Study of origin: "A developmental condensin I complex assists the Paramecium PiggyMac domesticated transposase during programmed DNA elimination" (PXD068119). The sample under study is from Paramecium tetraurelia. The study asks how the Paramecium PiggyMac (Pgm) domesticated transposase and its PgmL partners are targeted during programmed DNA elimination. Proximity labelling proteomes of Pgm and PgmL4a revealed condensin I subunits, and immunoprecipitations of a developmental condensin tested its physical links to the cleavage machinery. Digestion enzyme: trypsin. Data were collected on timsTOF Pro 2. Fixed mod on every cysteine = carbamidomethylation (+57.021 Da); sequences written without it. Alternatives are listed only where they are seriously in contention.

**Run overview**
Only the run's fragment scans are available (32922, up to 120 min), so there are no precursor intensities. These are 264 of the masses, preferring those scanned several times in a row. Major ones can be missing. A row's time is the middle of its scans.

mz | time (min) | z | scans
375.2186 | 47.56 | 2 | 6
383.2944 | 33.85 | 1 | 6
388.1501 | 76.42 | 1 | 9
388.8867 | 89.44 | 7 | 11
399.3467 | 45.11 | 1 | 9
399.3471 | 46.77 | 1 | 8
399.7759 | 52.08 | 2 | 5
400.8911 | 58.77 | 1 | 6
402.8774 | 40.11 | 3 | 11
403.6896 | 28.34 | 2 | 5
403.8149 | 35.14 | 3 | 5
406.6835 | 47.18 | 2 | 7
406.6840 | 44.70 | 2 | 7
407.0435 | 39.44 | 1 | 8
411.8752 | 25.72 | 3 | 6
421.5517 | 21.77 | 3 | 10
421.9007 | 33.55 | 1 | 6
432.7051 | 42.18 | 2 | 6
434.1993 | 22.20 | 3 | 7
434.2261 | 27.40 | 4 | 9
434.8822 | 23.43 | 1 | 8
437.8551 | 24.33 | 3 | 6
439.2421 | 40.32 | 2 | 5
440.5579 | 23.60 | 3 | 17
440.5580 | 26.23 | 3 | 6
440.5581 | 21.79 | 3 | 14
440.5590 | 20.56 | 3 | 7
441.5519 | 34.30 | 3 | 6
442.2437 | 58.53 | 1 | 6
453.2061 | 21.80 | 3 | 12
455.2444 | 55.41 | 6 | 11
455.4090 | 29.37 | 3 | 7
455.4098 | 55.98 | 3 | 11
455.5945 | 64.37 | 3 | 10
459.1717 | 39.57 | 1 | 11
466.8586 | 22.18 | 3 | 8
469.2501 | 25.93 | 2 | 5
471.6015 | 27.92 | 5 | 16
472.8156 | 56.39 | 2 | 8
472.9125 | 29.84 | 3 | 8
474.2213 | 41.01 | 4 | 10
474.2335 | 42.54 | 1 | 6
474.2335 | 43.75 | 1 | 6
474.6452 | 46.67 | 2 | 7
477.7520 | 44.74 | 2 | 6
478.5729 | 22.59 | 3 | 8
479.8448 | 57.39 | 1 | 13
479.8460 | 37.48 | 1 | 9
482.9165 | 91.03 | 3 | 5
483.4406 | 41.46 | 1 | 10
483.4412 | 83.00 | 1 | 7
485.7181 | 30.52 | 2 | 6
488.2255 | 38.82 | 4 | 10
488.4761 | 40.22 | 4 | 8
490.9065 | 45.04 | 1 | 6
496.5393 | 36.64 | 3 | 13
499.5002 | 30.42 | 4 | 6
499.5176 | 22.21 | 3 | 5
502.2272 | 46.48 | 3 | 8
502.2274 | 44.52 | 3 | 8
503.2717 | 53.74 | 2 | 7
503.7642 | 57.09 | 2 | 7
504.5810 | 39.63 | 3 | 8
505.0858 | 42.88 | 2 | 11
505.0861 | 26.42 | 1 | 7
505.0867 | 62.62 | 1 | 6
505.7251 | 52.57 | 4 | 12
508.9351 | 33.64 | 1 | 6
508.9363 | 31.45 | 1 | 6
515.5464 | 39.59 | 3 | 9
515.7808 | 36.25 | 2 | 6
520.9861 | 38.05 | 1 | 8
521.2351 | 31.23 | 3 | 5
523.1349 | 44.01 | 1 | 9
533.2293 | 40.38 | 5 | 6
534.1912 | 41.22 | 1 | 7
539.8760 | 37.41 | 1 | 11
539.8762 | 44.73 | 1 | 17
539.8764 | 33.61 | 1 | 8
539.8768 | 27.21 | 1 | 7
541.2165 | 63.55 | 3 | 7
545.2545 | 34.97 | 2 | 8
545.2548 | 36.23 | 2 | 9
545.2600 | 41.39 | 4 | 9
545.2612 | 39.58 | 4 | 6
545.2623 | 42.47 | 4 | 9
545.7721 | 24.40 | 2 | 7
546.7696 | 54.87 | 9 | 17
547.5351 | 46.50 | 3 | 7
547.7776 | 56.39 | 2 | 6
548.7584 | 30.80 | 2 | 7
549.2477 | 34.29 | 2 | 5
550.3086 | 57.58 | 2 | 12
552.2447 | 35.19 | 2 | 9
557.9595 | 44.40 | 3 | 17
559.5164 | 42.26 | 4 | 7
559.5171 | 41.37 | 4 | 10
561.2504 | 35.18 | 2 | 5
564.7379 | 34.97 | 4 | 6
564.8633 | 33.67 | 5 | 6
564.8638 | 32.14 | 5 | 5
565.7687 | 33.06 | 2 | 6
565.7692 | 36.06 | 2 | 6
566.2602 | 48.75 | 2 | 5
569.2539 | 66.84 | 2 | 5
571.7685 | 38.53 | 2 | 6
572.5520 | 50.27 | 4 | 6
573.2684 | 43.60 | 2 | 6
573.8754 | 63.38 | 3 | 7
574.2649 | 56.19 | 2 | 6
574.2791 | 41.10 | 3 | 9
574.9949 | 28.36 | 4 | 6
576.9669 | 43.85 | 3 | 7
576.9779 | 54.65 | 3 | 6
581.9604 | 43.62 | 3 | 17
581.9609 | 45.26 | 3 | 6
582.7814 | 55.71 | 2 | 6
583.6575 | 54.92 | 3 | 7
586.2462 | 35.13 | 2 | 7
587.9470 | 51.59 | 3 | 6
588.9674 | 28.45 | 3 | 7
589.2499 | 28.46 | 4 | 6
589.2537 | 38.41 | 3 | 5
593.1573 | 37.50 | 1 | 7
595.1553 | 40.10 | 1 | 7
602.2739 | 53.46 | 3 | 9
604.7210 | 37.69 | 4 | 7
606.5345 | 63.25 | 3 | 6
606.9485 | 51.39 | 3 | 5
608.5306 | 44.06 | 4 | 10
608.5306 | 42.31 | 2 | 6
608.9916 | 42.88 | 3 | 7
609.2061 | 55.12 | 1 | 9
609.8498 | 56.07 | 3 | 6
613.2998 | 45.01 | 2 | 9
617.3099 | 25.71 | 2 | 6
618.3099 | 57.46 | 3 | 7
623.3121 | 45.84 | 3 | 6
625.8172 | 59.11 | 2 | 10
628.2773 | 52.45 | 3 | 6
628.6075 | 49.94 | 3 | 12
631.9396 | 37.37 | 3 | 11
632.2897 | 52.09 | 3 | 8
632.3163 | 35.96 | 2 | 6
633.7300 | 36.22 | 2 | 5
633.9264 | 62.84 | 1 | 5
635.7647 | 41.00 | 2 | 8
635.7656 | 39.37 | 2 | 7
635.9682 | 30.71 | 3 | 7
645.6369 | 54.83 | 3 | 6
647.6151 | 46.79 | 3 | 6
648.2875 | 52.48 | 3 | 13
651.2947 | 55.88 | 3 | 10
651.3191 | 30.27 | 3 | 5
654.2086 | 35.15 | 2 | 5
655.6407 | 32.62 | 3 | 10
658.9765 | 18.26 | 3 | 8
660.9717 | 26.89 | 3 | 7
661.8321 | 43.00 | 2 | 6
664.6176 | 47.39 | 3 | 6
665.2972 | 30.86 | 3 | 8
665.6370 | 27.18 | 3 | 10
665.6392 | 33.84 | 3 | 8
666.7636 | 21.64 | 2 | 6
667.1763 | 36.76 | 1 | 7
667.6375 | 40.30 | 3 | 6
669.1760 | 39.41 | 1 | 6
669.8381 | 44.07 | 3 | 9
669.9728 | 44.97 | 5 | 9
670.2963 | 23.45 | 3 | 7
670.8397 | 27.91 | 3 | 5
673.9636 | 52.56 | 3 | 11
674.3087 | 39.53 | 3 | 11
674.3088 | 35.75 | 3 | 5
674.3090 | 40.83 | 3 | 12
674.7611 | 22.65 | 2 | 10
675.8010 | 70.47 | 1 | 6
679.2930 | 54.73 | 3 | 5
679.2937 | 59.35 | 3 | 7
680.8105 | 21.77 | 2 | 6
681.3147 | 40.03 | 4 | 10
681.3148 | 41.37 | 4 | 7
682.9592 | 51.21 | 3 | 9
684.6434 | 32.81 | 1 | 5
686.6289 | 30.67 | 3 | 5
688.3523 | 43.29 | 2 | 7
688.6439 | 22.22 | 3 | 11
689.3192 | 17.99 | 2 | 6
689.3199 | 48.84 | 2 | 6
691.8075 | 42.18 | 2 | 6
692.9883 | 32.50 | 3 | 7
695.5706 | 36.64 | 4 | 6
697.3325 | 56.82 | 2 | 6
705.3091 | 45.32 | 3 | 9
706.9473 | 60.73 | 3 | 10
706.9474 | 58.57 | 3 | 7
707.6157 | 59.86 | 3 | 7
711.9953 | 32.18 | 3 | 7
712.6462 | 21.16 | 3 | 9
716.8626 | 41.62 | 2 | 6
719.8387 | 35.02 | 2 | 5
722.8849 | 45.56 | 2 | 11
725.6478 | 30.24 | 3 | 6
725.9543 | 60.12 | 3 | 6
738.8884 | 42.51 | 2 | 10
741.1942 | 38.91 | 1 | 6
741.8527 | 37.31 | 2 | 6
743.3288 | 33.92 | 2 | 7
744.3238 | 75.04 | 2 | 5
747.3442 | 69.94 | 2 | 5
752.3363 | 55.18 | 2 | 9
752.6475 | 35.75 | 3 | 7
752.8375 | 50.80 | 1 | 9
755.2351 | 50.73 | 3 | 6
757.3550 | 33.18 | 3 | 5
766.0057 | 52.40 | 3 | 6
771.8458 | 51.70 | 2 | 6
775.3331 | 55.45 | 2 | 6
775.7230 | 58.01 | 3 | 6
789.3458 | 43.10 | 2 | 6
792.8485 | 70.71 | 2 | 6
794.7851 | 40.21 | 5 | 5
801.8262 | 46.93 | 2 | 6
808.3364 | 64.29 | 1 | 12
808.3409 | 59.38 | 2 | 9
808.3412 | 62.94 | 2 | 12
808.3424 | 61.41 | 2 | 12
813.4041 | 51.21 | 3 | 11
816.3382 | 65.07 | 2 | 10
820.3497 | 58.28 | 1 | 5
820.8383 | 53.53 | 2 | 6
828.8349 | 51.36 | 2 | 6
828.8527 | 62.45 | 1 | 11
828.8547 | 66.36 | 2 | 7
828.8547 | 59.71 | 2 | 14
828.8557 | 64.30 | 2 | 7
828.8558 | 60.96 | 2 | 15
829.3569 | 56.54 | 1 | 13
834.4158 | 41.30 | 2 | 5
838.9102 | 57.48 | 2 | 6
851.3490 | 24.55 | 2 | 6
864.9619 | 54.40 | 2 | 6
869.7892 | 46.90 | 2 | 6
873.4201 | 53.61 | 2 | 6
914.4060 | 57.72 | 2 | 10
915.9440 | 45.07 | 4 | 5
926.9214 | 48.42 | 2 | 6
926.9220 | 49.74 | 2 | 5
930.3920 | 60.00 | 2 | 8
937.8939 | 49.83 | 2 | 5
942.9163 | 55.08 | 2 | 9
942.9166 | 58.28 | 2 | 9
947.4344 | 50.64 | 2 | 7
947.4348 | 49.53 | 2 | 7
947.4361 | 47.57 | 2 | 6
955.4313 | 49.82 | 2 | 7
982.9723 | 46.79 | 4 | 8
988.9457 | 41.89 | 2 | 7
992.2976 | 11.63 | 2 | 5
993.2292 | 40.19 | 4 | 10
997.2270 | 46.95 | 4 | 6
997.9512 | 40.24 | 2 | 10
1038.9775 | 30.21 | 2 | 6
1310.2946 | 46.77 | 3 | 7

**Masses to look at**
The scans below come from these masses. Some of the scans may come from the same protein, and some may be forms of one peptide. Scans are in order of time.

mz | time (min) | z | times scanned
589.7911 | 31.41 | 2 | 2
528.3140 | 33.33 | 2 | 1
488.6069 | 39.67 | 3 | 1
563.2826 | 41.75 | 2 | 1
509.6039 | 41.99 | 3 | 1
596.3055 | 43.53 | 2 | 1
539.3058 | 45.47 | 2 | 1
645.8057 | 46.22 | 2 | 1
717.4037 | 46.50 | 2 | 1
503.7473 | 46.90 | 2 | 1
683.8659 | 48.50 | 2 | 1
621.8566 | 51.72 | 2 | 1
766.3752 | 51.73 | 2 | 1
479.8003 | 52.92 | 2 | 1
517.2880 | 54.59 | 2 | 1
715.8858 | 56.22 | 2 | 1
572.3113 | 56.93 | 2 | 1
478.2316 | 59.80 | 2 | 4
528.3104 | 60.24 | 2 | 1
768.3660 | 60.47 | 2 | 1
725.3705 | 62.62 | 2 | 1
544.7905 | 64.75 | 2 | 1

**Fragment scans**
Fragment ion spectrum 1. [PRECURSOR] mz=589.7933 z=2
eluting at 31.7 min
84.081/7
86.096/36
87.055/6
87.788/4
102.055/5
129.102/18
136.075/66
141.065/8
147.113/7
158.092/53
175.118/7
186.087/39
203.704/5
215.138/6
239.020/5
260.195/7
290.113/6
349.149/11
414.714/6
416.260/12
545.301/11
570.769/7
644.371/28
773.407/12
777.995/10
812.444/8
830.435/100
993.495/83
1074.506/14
Best candidate: NAYGEVEIQR, firm
Fragment matches:
* 86.096 = imm(L/I)
* 87.055 = a1
* 102.055 = imm(E)
* 136.075 = imm(Y)
* 158.092 = a2
* 175.118 = y1
* 186.087 = b2
* 349.149 = b3
* 416.260 = y3
* 545.301 = y4
* 644.371 = y5
* 773.407 = y6
* 830.435 = y7
* 993.495 = y8

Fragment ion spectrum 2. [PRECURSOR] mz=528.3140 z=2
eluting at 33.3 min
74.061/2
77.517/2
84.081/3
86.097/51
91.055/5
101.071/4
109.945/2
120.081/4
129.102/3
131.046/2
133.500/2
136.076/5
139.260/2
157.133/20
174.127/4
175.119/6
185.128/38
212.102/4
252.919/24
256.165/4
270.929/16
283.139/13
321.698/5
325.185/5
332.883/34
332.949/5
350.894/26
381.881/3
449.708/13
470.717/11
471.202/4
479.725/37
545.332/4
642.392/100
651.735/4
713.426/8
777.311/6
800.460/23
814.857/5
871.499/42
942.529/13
Best candidate: IAASAPGTVLR, firm
Fragment matches:
* 74.061 = imm(T)
* 86.097 = imm(L/I)
* 157.133 = a2
* 175.119 = y1
* 185.128 = b2
* 256.165 = b3
* 321.698 = y6²⁺
* 325.185 = b4-H2O
* 545.332 = y5
* 642.392 = y6
* 713.426 = y7
* 800.460 = y8
* 871.499 = y9
* 942.529 = y10

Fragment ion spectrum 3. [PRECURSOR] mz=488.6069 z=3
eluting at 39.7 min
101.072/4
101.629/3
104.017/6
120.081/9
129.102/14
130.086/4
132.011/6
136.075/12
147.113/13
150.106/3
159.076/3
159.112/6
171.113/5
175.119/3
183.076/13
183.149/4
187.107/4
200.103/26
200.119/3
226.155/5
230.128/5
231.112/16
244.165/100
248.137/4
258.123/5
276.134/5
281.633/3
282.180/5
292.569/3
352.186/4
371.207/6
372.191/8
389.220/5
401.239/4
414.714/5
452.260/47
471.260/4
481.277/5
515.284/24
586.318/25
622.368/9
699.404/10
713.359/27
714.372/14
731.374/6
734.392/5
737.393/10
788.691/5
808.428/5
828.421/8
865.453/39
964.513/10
Best candidate: AQLSVVGADGLPHAK picked at isotope +1, firm
Fragment matches:
* 101.072 = imm(Q)
* 129.102 = y1-H2O
* 130.086 = y1-NH3
* 147.113 = y1
* 183.076 = b2-NH3
* 200.103 = b2
* 452.260 = y4
* 481.277 = b5-H2O
* 622.368 = y6
* 737.393 = y7
* 808.428 = y8
* 865.453 = y9
* 964.513 = y10

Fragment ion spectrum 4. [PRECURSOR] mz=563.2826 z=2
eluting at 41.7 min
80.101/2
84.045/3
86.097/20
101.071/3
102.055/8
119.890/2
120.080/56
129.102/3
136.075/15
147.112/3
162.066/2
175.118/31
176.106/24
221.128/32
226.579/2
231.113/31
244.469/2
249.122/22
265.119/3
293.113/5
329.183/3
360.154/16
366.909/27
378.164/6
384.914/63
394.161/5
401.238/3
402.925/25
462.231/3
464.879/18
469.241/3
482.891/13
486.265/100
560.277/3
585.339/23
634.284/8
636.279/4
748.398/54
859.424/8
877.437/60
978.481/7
Best candidate: FTEYVPVDR, firm
Fragment matches:
* 84.045 = imm(E-H2O)
* 102.055 = imm(E)
* 120.080 = imm(F)
* 136.075 = imm(Y)
* 175.118 = y1
* 221.128 = a2
* 231.113 = b2-H2O
* 249.122 = b2
* 265.119 = internal EY-CO
* 293.113 = internal EY
* 360.154 = b3-H2O
* 378.164 = b3
* 394.161 = internal TEY
* 469.241 = y4-NH3
* 486.265 = y4
* 585.339 = y5
* 748.398 = y6
* 859.424 = y7-H2O
* 877.437 = y7
* 978.481 = y8

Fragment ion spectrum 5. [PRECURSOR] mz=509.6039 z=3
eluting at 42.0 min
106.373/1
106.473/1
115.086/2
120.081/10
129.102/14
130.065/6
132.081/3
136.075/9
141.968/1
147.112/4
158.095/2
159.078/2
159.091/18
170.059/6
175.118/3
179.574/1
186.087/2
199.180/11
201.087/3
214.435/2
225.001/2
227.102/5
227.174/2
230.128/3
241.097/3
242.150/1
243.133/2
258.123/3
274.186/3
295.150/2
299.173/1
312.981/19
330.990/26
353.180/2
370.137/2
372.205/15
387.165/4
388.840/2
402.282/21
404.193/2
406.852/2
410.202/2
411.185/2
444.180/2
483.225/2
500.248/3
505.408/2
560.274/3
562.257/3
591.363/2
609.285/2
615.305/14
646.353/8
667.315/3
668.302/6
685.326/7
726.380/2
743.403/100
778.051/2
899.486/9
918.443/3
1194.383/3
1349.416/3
Best candidate: WAELQGVPEDVRK, firm
Fragment matches:
* 129.102 = y1-H2O
* 147.112 = y1
* 159.091 = imm(W)
* 186.087 = internal QG
* 201.087 = internal AE
* 227.102 = internal PE
* 230.128 = a2
* 242.150 = internal LQ
* 243.133 = internal EL
* 258.123 = b2
* 372.205 = y6²⁺
* 387.165 = b3
* 402.282 = y3
* 500.248 = b4
* 646.353 = y5
* 667.315 = b6-H2O
* 668.302 = b6-NH3
* 685.326 = b6
* 726.380 = y6-NH3
* 743.403 = y6
* 899.486 = y8

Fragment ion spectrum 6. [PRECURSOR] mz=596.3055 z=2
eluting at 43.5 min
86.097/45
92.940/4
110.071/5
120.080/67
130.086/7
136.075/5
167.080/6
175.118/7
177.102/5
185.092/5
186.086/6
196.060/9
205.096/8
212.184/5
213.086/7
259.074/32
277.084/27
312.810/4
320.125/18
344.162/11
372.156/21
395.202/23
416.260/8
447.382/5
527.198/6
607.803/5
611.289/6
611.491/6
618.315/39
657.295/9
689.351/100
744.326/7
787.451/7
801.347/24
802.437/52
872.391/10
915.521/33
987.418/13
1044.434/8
Best candidate: EM(+15.99)ILASDLAGR, firm
Fragment matches:
* 86.097 = imm(L/I)
* 175.118 = y1
* 213.086 = b2-CH4SO
* 259.074 = b2-H2O
* 277.084 = b2
* 372.156 = b3-H2O
* 416.260 = y4
* 618.315 = y6
* 689.351 = y7
* 802.437 = y8
* 915.521 = y9

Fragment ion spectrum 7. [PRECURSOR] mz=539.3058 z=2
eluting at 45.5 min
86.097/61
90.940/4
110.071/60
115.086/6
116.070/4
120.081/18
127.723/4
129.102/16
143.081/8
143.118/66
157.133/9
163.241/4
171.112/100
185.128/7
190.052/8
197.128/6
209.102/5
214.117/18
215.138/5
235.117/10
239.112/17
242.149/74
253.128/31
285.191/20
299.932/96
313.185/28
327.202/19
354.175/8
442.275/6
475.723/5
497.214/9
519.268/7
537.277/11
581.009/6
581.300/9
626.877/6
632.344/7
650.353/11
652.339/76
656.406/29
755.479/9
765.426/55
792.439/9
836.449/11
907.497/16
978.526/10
Best candidate: VAAAIANLTHP, firm
Fragment matches:
* 86.097 = imm(L/I)
* 110.071 = imm(H)
* 115.086 = internal AA-CO
* 116.070 = y1
* 143.081 = internal AA
* 143.118 = a2
* 157.133 = internal AI-CO
* 171.112 = b2
* 185.128 = internal AI
* 197.128 = internal LT-H2O
* 214.117 = internal AAA
* 215.138 = internal LT
* 235.117 = y2-H2O
* 239.112 = internal TH
* 242.149 = b3
* 253.128 = y2
* 285.191 = a4
* 313.185 = b4
* 327.202 = internal AAAI
* 354.175 = y3
* 581.300 = y5
* 652.339 = y6
* 765.426 = y7
* 907.497 = y9
* 978.526 = y10

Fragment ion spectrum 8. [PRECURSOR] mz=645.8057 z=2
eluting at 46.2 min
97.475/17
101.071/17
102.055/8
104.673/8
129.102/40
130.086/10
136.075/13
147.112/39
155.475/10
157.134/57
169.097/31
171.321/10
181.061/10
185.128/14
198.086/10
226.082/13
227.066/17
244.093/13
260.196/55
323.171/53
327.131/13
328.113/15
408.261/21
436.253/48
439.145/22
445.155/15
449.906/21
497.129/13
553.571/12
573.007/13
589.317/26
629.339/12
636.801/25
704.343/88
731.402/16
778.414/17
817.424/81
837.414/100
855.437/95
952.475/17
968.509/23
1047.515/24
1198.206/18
Best candidate: QDTELDVDDLK, firm
Fragment matches:
* 101.071 = a1
* 102.055 = imm(E)
* 129.102 = y1-H2O
* 130.086 = y1-NH3
* 147.112 = y1
* 226.082 = b2-H2O
* 227.066 = b2-NH3
* 244.093 = b2
* 260.196 = y2
* 327.131 = b3-H2O
* 328.113 = b3-NH3
* 445.155 = internal DVDD
* 589.317 = y5
* 636.801 = precursor-H2O²⁺
* 704.343 = y6
* 817.424 = y7
* 1047.515 = y9

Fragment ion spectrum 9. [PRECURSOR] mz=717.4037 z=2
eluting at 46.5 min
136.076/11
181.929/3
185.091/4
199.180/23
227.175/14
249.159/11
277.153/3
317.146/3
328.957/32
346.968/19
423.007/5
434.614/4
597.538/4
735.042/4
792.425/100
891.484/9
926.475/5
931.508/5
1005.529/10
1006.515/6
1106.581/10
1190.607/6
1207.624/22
Best candidate: LLTTNVPYNATVK, good
Fragment matches:
* 136.076 = imm(Y)
* 199.180 = a2
* 227.175 = b2
* 317.146 = internal TTN
* 792.425 = y7
* 891.484 = y8
* 1005.529 = y9
* 1106.581 = y10
* 1190.607 = y11-NH3
* 1207.624 = y11

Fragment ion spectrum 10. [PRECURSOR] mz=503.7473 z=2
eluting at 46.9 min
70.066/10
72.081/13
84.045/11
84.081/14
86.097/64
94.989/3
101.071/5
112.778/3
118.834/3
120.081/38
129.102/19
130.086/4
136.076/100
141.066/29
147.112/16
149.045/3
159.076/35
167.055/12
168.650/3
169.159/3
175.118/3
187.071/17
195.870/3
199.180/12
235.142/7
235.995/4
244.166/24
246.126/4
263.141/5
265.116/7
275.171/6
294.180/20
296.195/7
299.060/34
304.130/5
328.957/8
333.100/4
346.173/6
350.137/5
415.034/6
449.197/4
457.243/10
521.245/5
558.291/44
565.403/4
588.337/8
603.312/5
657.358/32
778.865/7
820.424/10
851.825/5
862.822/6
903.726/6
Best candidate: ADYVTYFK, firm
Fragment matches:
* 72.081 = imm(V)
* 84.081 = imm(K-NH3)
* 120.081 = imm(F)
* 129.102 = y1-H2O
* 130.086 = y1-NH3
* 136.076 = imm(Y)
* 147.112 = y1
* 159.076 = a2
* 187.071 = b2
* 265.116 = internal TY
* 294.180 = y2
* 350.137 = b3
* 449.197 = b4
* 457.243 = y3
* 558.291 = y4
* 657.358 = y5
* 820.424 = y6

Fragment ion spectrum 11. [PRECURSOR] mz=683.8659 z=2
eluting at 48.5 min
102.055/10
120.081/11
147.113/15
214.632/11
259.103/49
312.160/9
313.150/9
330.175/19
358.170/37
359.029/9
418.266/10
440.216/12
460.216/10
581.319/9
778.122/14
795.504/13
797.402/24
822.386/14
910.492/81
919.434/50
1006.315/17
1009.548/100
Best candidate: GSNVVLSEYSIAK, firm
Fragment matches:
* 102.055 = imm(E)
* 147.113 = y1
* 259.103 = b3
* 330.175 = a4
* 358.170 = b4
* 418.266 = y4
* 440.216 = b5-NH3
* 581.319 = y5
* 797.402 = y7
* 910.492 = y8
* 1009.548 = y9

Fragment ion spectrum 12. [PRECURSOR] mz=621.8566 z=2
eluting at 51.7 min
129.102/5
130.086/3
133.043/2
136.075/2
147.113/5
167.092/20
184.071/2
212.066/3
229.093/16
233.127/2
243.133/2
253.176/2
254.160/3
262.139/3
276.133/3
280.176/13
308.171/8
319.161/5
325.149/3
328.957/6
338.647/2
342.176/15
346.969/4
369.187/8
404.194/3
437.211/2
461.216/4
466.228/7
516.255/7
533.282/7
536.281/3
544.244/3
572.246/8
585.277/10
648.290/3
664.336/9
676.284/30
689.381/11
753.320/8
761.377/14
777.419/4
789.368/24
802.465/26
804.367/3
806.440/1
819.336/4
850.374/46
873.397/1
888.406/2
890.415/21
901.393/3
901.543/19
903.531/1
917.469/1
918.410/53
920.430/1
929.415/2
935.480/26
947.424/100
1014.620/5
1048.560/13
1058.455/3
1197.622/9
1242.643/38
Best candidate: NNLVITNVDIK, firm
Fragment matches:
* 129.102 = y1-H2O
* 130.086 = y1-NH3
* 147.113 = y1
* 212.066 = b2-NH3
* 229.093 = b2
* 325.149 = b3-NH3
* 342.176 = b3
* 689.381 = y6
* 802.465 = y7
* 1014.620 = y9

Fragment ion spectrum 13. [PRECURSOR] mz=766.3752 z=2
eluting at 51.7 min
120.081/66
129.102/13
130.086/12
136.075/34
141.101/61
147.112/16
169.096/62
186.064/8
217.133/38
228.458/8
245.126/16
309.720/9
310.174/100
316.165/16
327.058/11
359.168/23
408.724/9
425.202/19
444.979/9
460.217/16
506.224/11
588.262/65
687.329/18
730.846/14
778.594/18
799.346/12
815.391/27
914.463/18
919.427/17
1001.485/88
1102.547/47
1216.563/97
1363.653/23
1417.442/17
Best candidate: APFNTSVQVYDYK, firm
Fragment matches:
* 120.081 = imm(F)
* 129.102 = y1-H2O
* 130.086 = y1-NH3
* 136.075 = imm(Y)
* 141.101 = a2
* 147.112 = y1
* 169.096 = b2
* 217.133 = internal PF-CO
* 245.126 = internal PF
* 310.174 = y2
* 316.165 = b3
* 359.168 = internal PFN
* 425.202 = y3
* 460.217 = internal PFNT
* 506.224 = internal QVYD
* 588.262 = y4
* 687.329 = y5
* 730.846 = y12²⁺
* 815.391 = y6
* 914.463 = y7
* 1001.485 = y8
* 1102.547 = y9
* 1216.563 = y10
* 1363.653 = y11

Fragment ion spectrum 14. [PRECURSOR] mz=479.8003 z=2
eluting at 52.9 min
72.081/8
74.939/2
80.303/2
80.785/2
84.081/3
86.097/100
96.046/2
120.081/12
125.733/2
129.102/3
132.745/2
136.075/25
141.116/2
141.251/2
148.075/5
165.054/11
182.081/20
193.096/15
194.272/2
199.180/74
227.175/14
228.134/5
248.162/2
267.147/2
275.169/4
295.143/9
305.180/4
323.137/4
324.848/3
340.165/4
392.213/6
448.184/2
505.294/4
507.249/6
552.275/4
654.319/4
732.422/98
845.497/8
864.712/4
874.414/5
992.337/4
Best candidate: LLGGLLSGTK, firm
Fragment matches:
* 84.081 = imm(K-NH3)
* 86.097 = imm(L/I)
* 129.102 = y1-H2O
* 199.180 = a2
* 227.175 = b2
* 228.134 = internal LGG
* 248.162 = y2
* 305.180 = y3
* 392.213 = y4
* 505.294 = y5
* 732.422 = y8
* 845.497 = y9

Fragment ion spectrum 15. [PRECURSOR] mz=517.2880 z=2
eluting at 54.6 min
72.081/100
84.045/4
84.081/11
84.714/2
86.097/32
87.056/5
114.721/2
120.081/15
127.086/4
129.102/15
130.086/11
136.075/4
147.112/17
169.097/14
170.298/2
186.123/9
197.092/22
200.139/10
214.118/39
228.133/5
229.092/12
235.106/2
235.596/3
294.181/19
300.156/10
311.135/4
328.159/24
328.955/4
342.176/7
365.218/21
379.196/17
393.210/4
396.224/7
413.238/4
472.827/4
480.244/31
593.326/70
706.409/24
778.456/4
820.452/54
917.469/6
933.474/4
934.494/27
Best candidate: VNNIIDAFK, firm
Fragment matches:
* 72.081 = imm(V)
* 84.081 = imm(K-NH3)
* 86.097 = imm(L/I)
* 87.056 = imm(N)
* 120.081 = imm(F)
* 129.102 = y1-H2O
* 130.086 = y1-NH3
* 147.112 = y1
* 186.123 = a2
* 197.092 = b2-NH3
* 200.139 = internal NI-CO
* 214.118 = b2
* 228.133 = internal NI
* 229.092 = internal NN
* 294.181 = y2
* 300.156 = internal IDA
* 311.135 = b3-NH3
* 328.159 = b3
* 342.176 = internal NNI
* 365.218 = y3
* 413.238 = internal IIDA
* 480.244 = y4
* 593.326 = y5
* 706.409 = y6
* 820.452 = y7
* 917.469 = y8-NH3
* 934.494 = y8

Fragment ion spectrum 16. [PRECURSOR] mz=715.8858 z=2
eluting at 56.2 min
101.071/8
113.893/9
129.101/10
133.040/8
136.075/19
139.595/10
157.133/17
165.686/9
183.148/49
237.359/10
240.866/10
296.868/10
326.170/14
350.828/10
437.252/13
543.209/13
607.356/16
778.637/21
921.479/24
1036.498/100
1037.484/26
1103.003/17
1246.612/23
Best candidate: AIPLDANEGIYVR, good
Fragment matches:
* 136.075 = imm(Y)
* 157.133 = a2
* 326.170 = internal PLD
* 437.252 = y3
* 607.356 = y5
* 921.479 = y8
* 1036.498 = y9

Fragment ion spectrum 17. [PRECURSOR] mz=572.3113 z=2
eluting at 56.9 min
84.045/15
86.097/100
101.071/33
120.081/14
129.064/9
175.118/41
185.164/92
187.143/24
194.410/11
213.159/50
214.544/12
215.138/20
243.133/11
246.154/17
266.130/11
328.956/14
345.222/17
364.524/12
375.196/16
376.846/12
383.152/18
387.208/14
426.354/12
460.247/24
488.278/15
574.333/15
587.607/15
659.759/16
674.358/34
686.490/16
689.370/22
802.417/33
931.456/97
Best candidate: VLEQWLEAR, firm
Fragment matches:
* 84.045 = imm(E-H2O)
* 86.097 = imm(L/I)
* 101.071 = imm(Q)
* 175.118 = y1
* 185.164 = a2
* 213.159 = b2
* 215.138 = internal LE-CO
* 243.133 = internal LE
* 246.154 = y2
* 375.196 = y3
* 488.278 = y4
* 674.358 = y5
* 802.417 = y6
* 931.456 = y7

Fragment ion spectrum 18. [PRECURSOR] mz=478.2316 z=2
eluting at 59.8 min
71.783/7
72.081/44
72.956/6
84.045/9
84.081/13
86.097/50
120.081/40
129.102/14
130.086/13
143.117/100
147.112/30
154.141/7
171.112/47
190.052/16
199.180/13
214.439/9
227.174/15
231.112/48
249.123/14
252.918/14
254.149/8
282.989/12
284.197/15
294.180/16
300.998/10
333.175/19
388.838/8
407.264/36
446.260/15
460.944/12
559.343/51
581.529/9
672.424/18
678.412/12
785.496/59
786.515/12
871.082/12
Best candidate: no reliable match

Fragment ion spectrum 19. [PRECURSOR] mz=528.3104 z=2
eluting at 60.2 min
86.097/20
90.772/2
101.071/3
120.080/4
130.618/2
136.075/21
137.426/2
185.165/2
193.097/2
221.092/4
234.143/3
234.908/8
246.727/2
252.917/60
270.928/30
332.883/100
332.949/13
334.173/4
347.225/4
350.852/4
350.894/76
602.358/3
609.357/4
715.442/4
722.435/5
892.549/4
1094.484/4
Best candidate: YGLIYVISK, firm
Fragment matches:
* 86.097 = imm(L/I)
* 136.075 = imm(Y)
* 193.097 = a2
* 221.092 = b2
* 234.143 = y2
* 334.173 = b3
* 347.225 = y3
* 609.357 = y5
* 722.435 = y6
* 892.549 = y8

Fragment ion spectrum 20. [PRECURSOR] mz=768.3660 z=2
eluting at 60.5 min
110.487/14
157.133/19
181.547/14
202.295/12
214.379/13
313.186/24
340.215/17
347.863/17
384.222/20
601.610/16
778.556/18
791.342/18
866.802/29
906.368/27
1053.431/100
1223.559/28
Best candidate: AIQAVFDSWNNDR, good
Fragment matches:
* 157.133 = a2
* 313.186 = b3
* 384.222 = b4
* 791.342 = y6
* 906.368 = y7
* 1053.431 = y8

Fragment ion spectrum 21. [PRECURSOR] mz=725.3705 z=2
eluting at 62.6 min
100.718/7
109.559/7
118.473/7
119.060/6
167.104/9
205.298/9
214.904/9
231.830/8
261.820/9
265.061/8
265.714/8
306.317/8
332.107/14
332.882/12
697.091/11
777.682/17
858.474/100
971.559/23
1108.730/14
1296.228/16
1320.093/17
Best candidate: TDDFISLQQLNR, good
Fragment matches:
* 332.107 = b3
* 858.474 = y7
* 971.559 = y8

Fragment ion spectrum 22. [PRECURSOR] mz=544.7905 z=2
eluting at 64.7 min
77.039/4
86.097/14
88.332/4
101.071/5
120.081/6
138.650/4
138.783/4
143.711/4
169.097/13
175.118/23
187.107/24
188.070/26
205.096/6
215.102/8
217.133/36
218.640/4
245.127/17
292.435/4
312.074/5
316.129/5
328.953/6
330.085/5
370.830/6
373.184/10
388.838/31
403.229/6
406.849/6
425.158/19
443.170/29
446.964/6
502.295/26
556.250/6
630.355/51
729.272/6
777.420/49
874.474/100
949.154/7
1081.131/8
Best candidate: VDPFQVLDR, firm
Fragment matches:
* 86.097 = imm(L/I)
* 101.071 = imm(Q)
* 120.081 = imm(F)
* 175.118 = y1
* 187.107 = a2
* 215.102 = b2
* 217.133 = internal PF-CO
* 245.127 = internal PF
* 373.184 = internal PFQ
* 403.229 = y3
* 502.295 = y4
* 630.355 = y5
* 777.420 = y6
* 874.474 = y7

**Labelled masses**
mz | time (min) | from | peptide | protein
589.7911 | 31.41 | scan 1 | NAYGEVEIQR | Major vault protein (A0DWW7)
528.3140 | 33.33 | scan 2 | IAASAPGTVLR | Clathrin heavy chain (A0CHK3)
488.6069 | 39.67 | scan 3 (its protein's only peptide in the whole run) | AQLSVVGADGLPHAK picked at isotope +1 | Peptidase M20 dimerisation domain-containing protein (A0CN80) (rests on one peptide)
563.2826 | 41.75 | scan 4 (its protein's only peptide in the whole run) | FTEYVPVDR | EPI18 (rests on one peptide)
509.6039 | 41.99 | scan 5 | WAELQGVPEDVRK | pyruvate, phosphate dikinase (A0D0P4)
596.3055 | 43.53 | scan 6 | EM(+15.99)ILASDLAGR | pyruvate, phosphate dikinase (A0D0P4)
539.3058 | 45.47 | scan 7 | VAAAIANLTHP | a variant or close relative of pyruvate, phosphate dikinase (A0D0P4)
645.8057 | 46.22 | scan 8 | QDTELDVDDLK | pyruvate, phosphate dikinase (A0D0P4)
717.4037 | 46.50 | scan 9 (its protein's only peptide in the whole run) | LLTTNVPYNATVK | Peptidase M20 dimerisation domain-containing protein (A0CN80) (rests on one peptide)
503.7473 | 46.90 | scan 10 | ADYVTYFK | TCTP domain-containing protein (A0DHQ0)
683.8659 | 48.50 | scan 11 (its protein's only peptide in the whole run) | GSNVVLSEYSIAK | Uncharacterized protein (A0EB89) (rests on one peptide)
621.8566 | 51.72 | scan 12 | NNLVITNVDIK | Major vault protein (A0BGP9)
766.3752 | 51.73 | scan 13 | APFNTSVQVYDYK | Major vault protein (A0BGP9)
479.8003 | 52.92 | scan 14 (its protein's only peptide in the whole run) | LLGGLLSGTK | Jacalin-type lectin domain-containing protein (A0BVE0) (rests on one peptide)
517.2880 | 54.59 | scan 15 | VNNIIDAFK | TCTP domain-containing protein (A0DHQ0)
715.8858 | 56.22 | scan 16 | AIPLDANEGIYVR | Major vault protein (A0DWW7)
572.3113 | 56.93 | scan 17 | VLEQWLEAR | Clathrin heavy chain (A0CHK3)
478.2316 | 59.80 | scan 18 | unlabelled | -
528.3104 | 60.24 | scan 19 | YGLIYVISK | Clathrin heavy chain (A0CHK3)
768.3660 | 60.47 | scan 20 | AIQAVFDSWNNDR | pyruvate, phosphate dikinase (A0D0P4)
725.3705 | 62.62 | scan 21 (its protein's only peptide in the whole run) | TDDFISLQQLNR | GOLD domain-containing protein (A0BWM4) (rests on one peptide)
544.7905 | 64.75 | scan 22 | VDPFQVLDR | pyruvate, phosphate dikinase (A0D0P4)

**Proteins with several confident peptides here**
- Scans 1 and 16: 2 peptides of Major vault protein (GSPATT00021177001, A0DWW7). These scans cover residues 74-83 and 378-390 of its 848 residues.
- Scans 2, 17 and 19: 3 peptides of Clathrin heavy chain (GSPATT00038372001, A0CHK3). These scans cover residues 283-291, 400-410 and 849-857 of its 1690 residues.
- Scans 3 and 9: 2 peptides of Peptidase M20 dimerisation domain-containing protein (GSPATT00008688001, A0CN80). These scans cover residues 315-329 and 363-375 of its 478 residues.
- Scans 5, 6, 7, 8, 20 and 22: 6 peptides of pyruvate, phosphate dikinase (GSPATT00012163001, A0D0P4) or of its close relatives.
- Scans 10 and 15: 2 peptides of TCTP domain-containing protein (GSPATT00016954001, A0DHQ0). These scans cover residues 91-99 and 108-115 of its 194 residues.
- Scans 12 and 13: 2 peptides of Major vault protein (GSPATT00028751001, A0BGP9). These scans cover residues 465-477 and 613-623 of its 837 residues.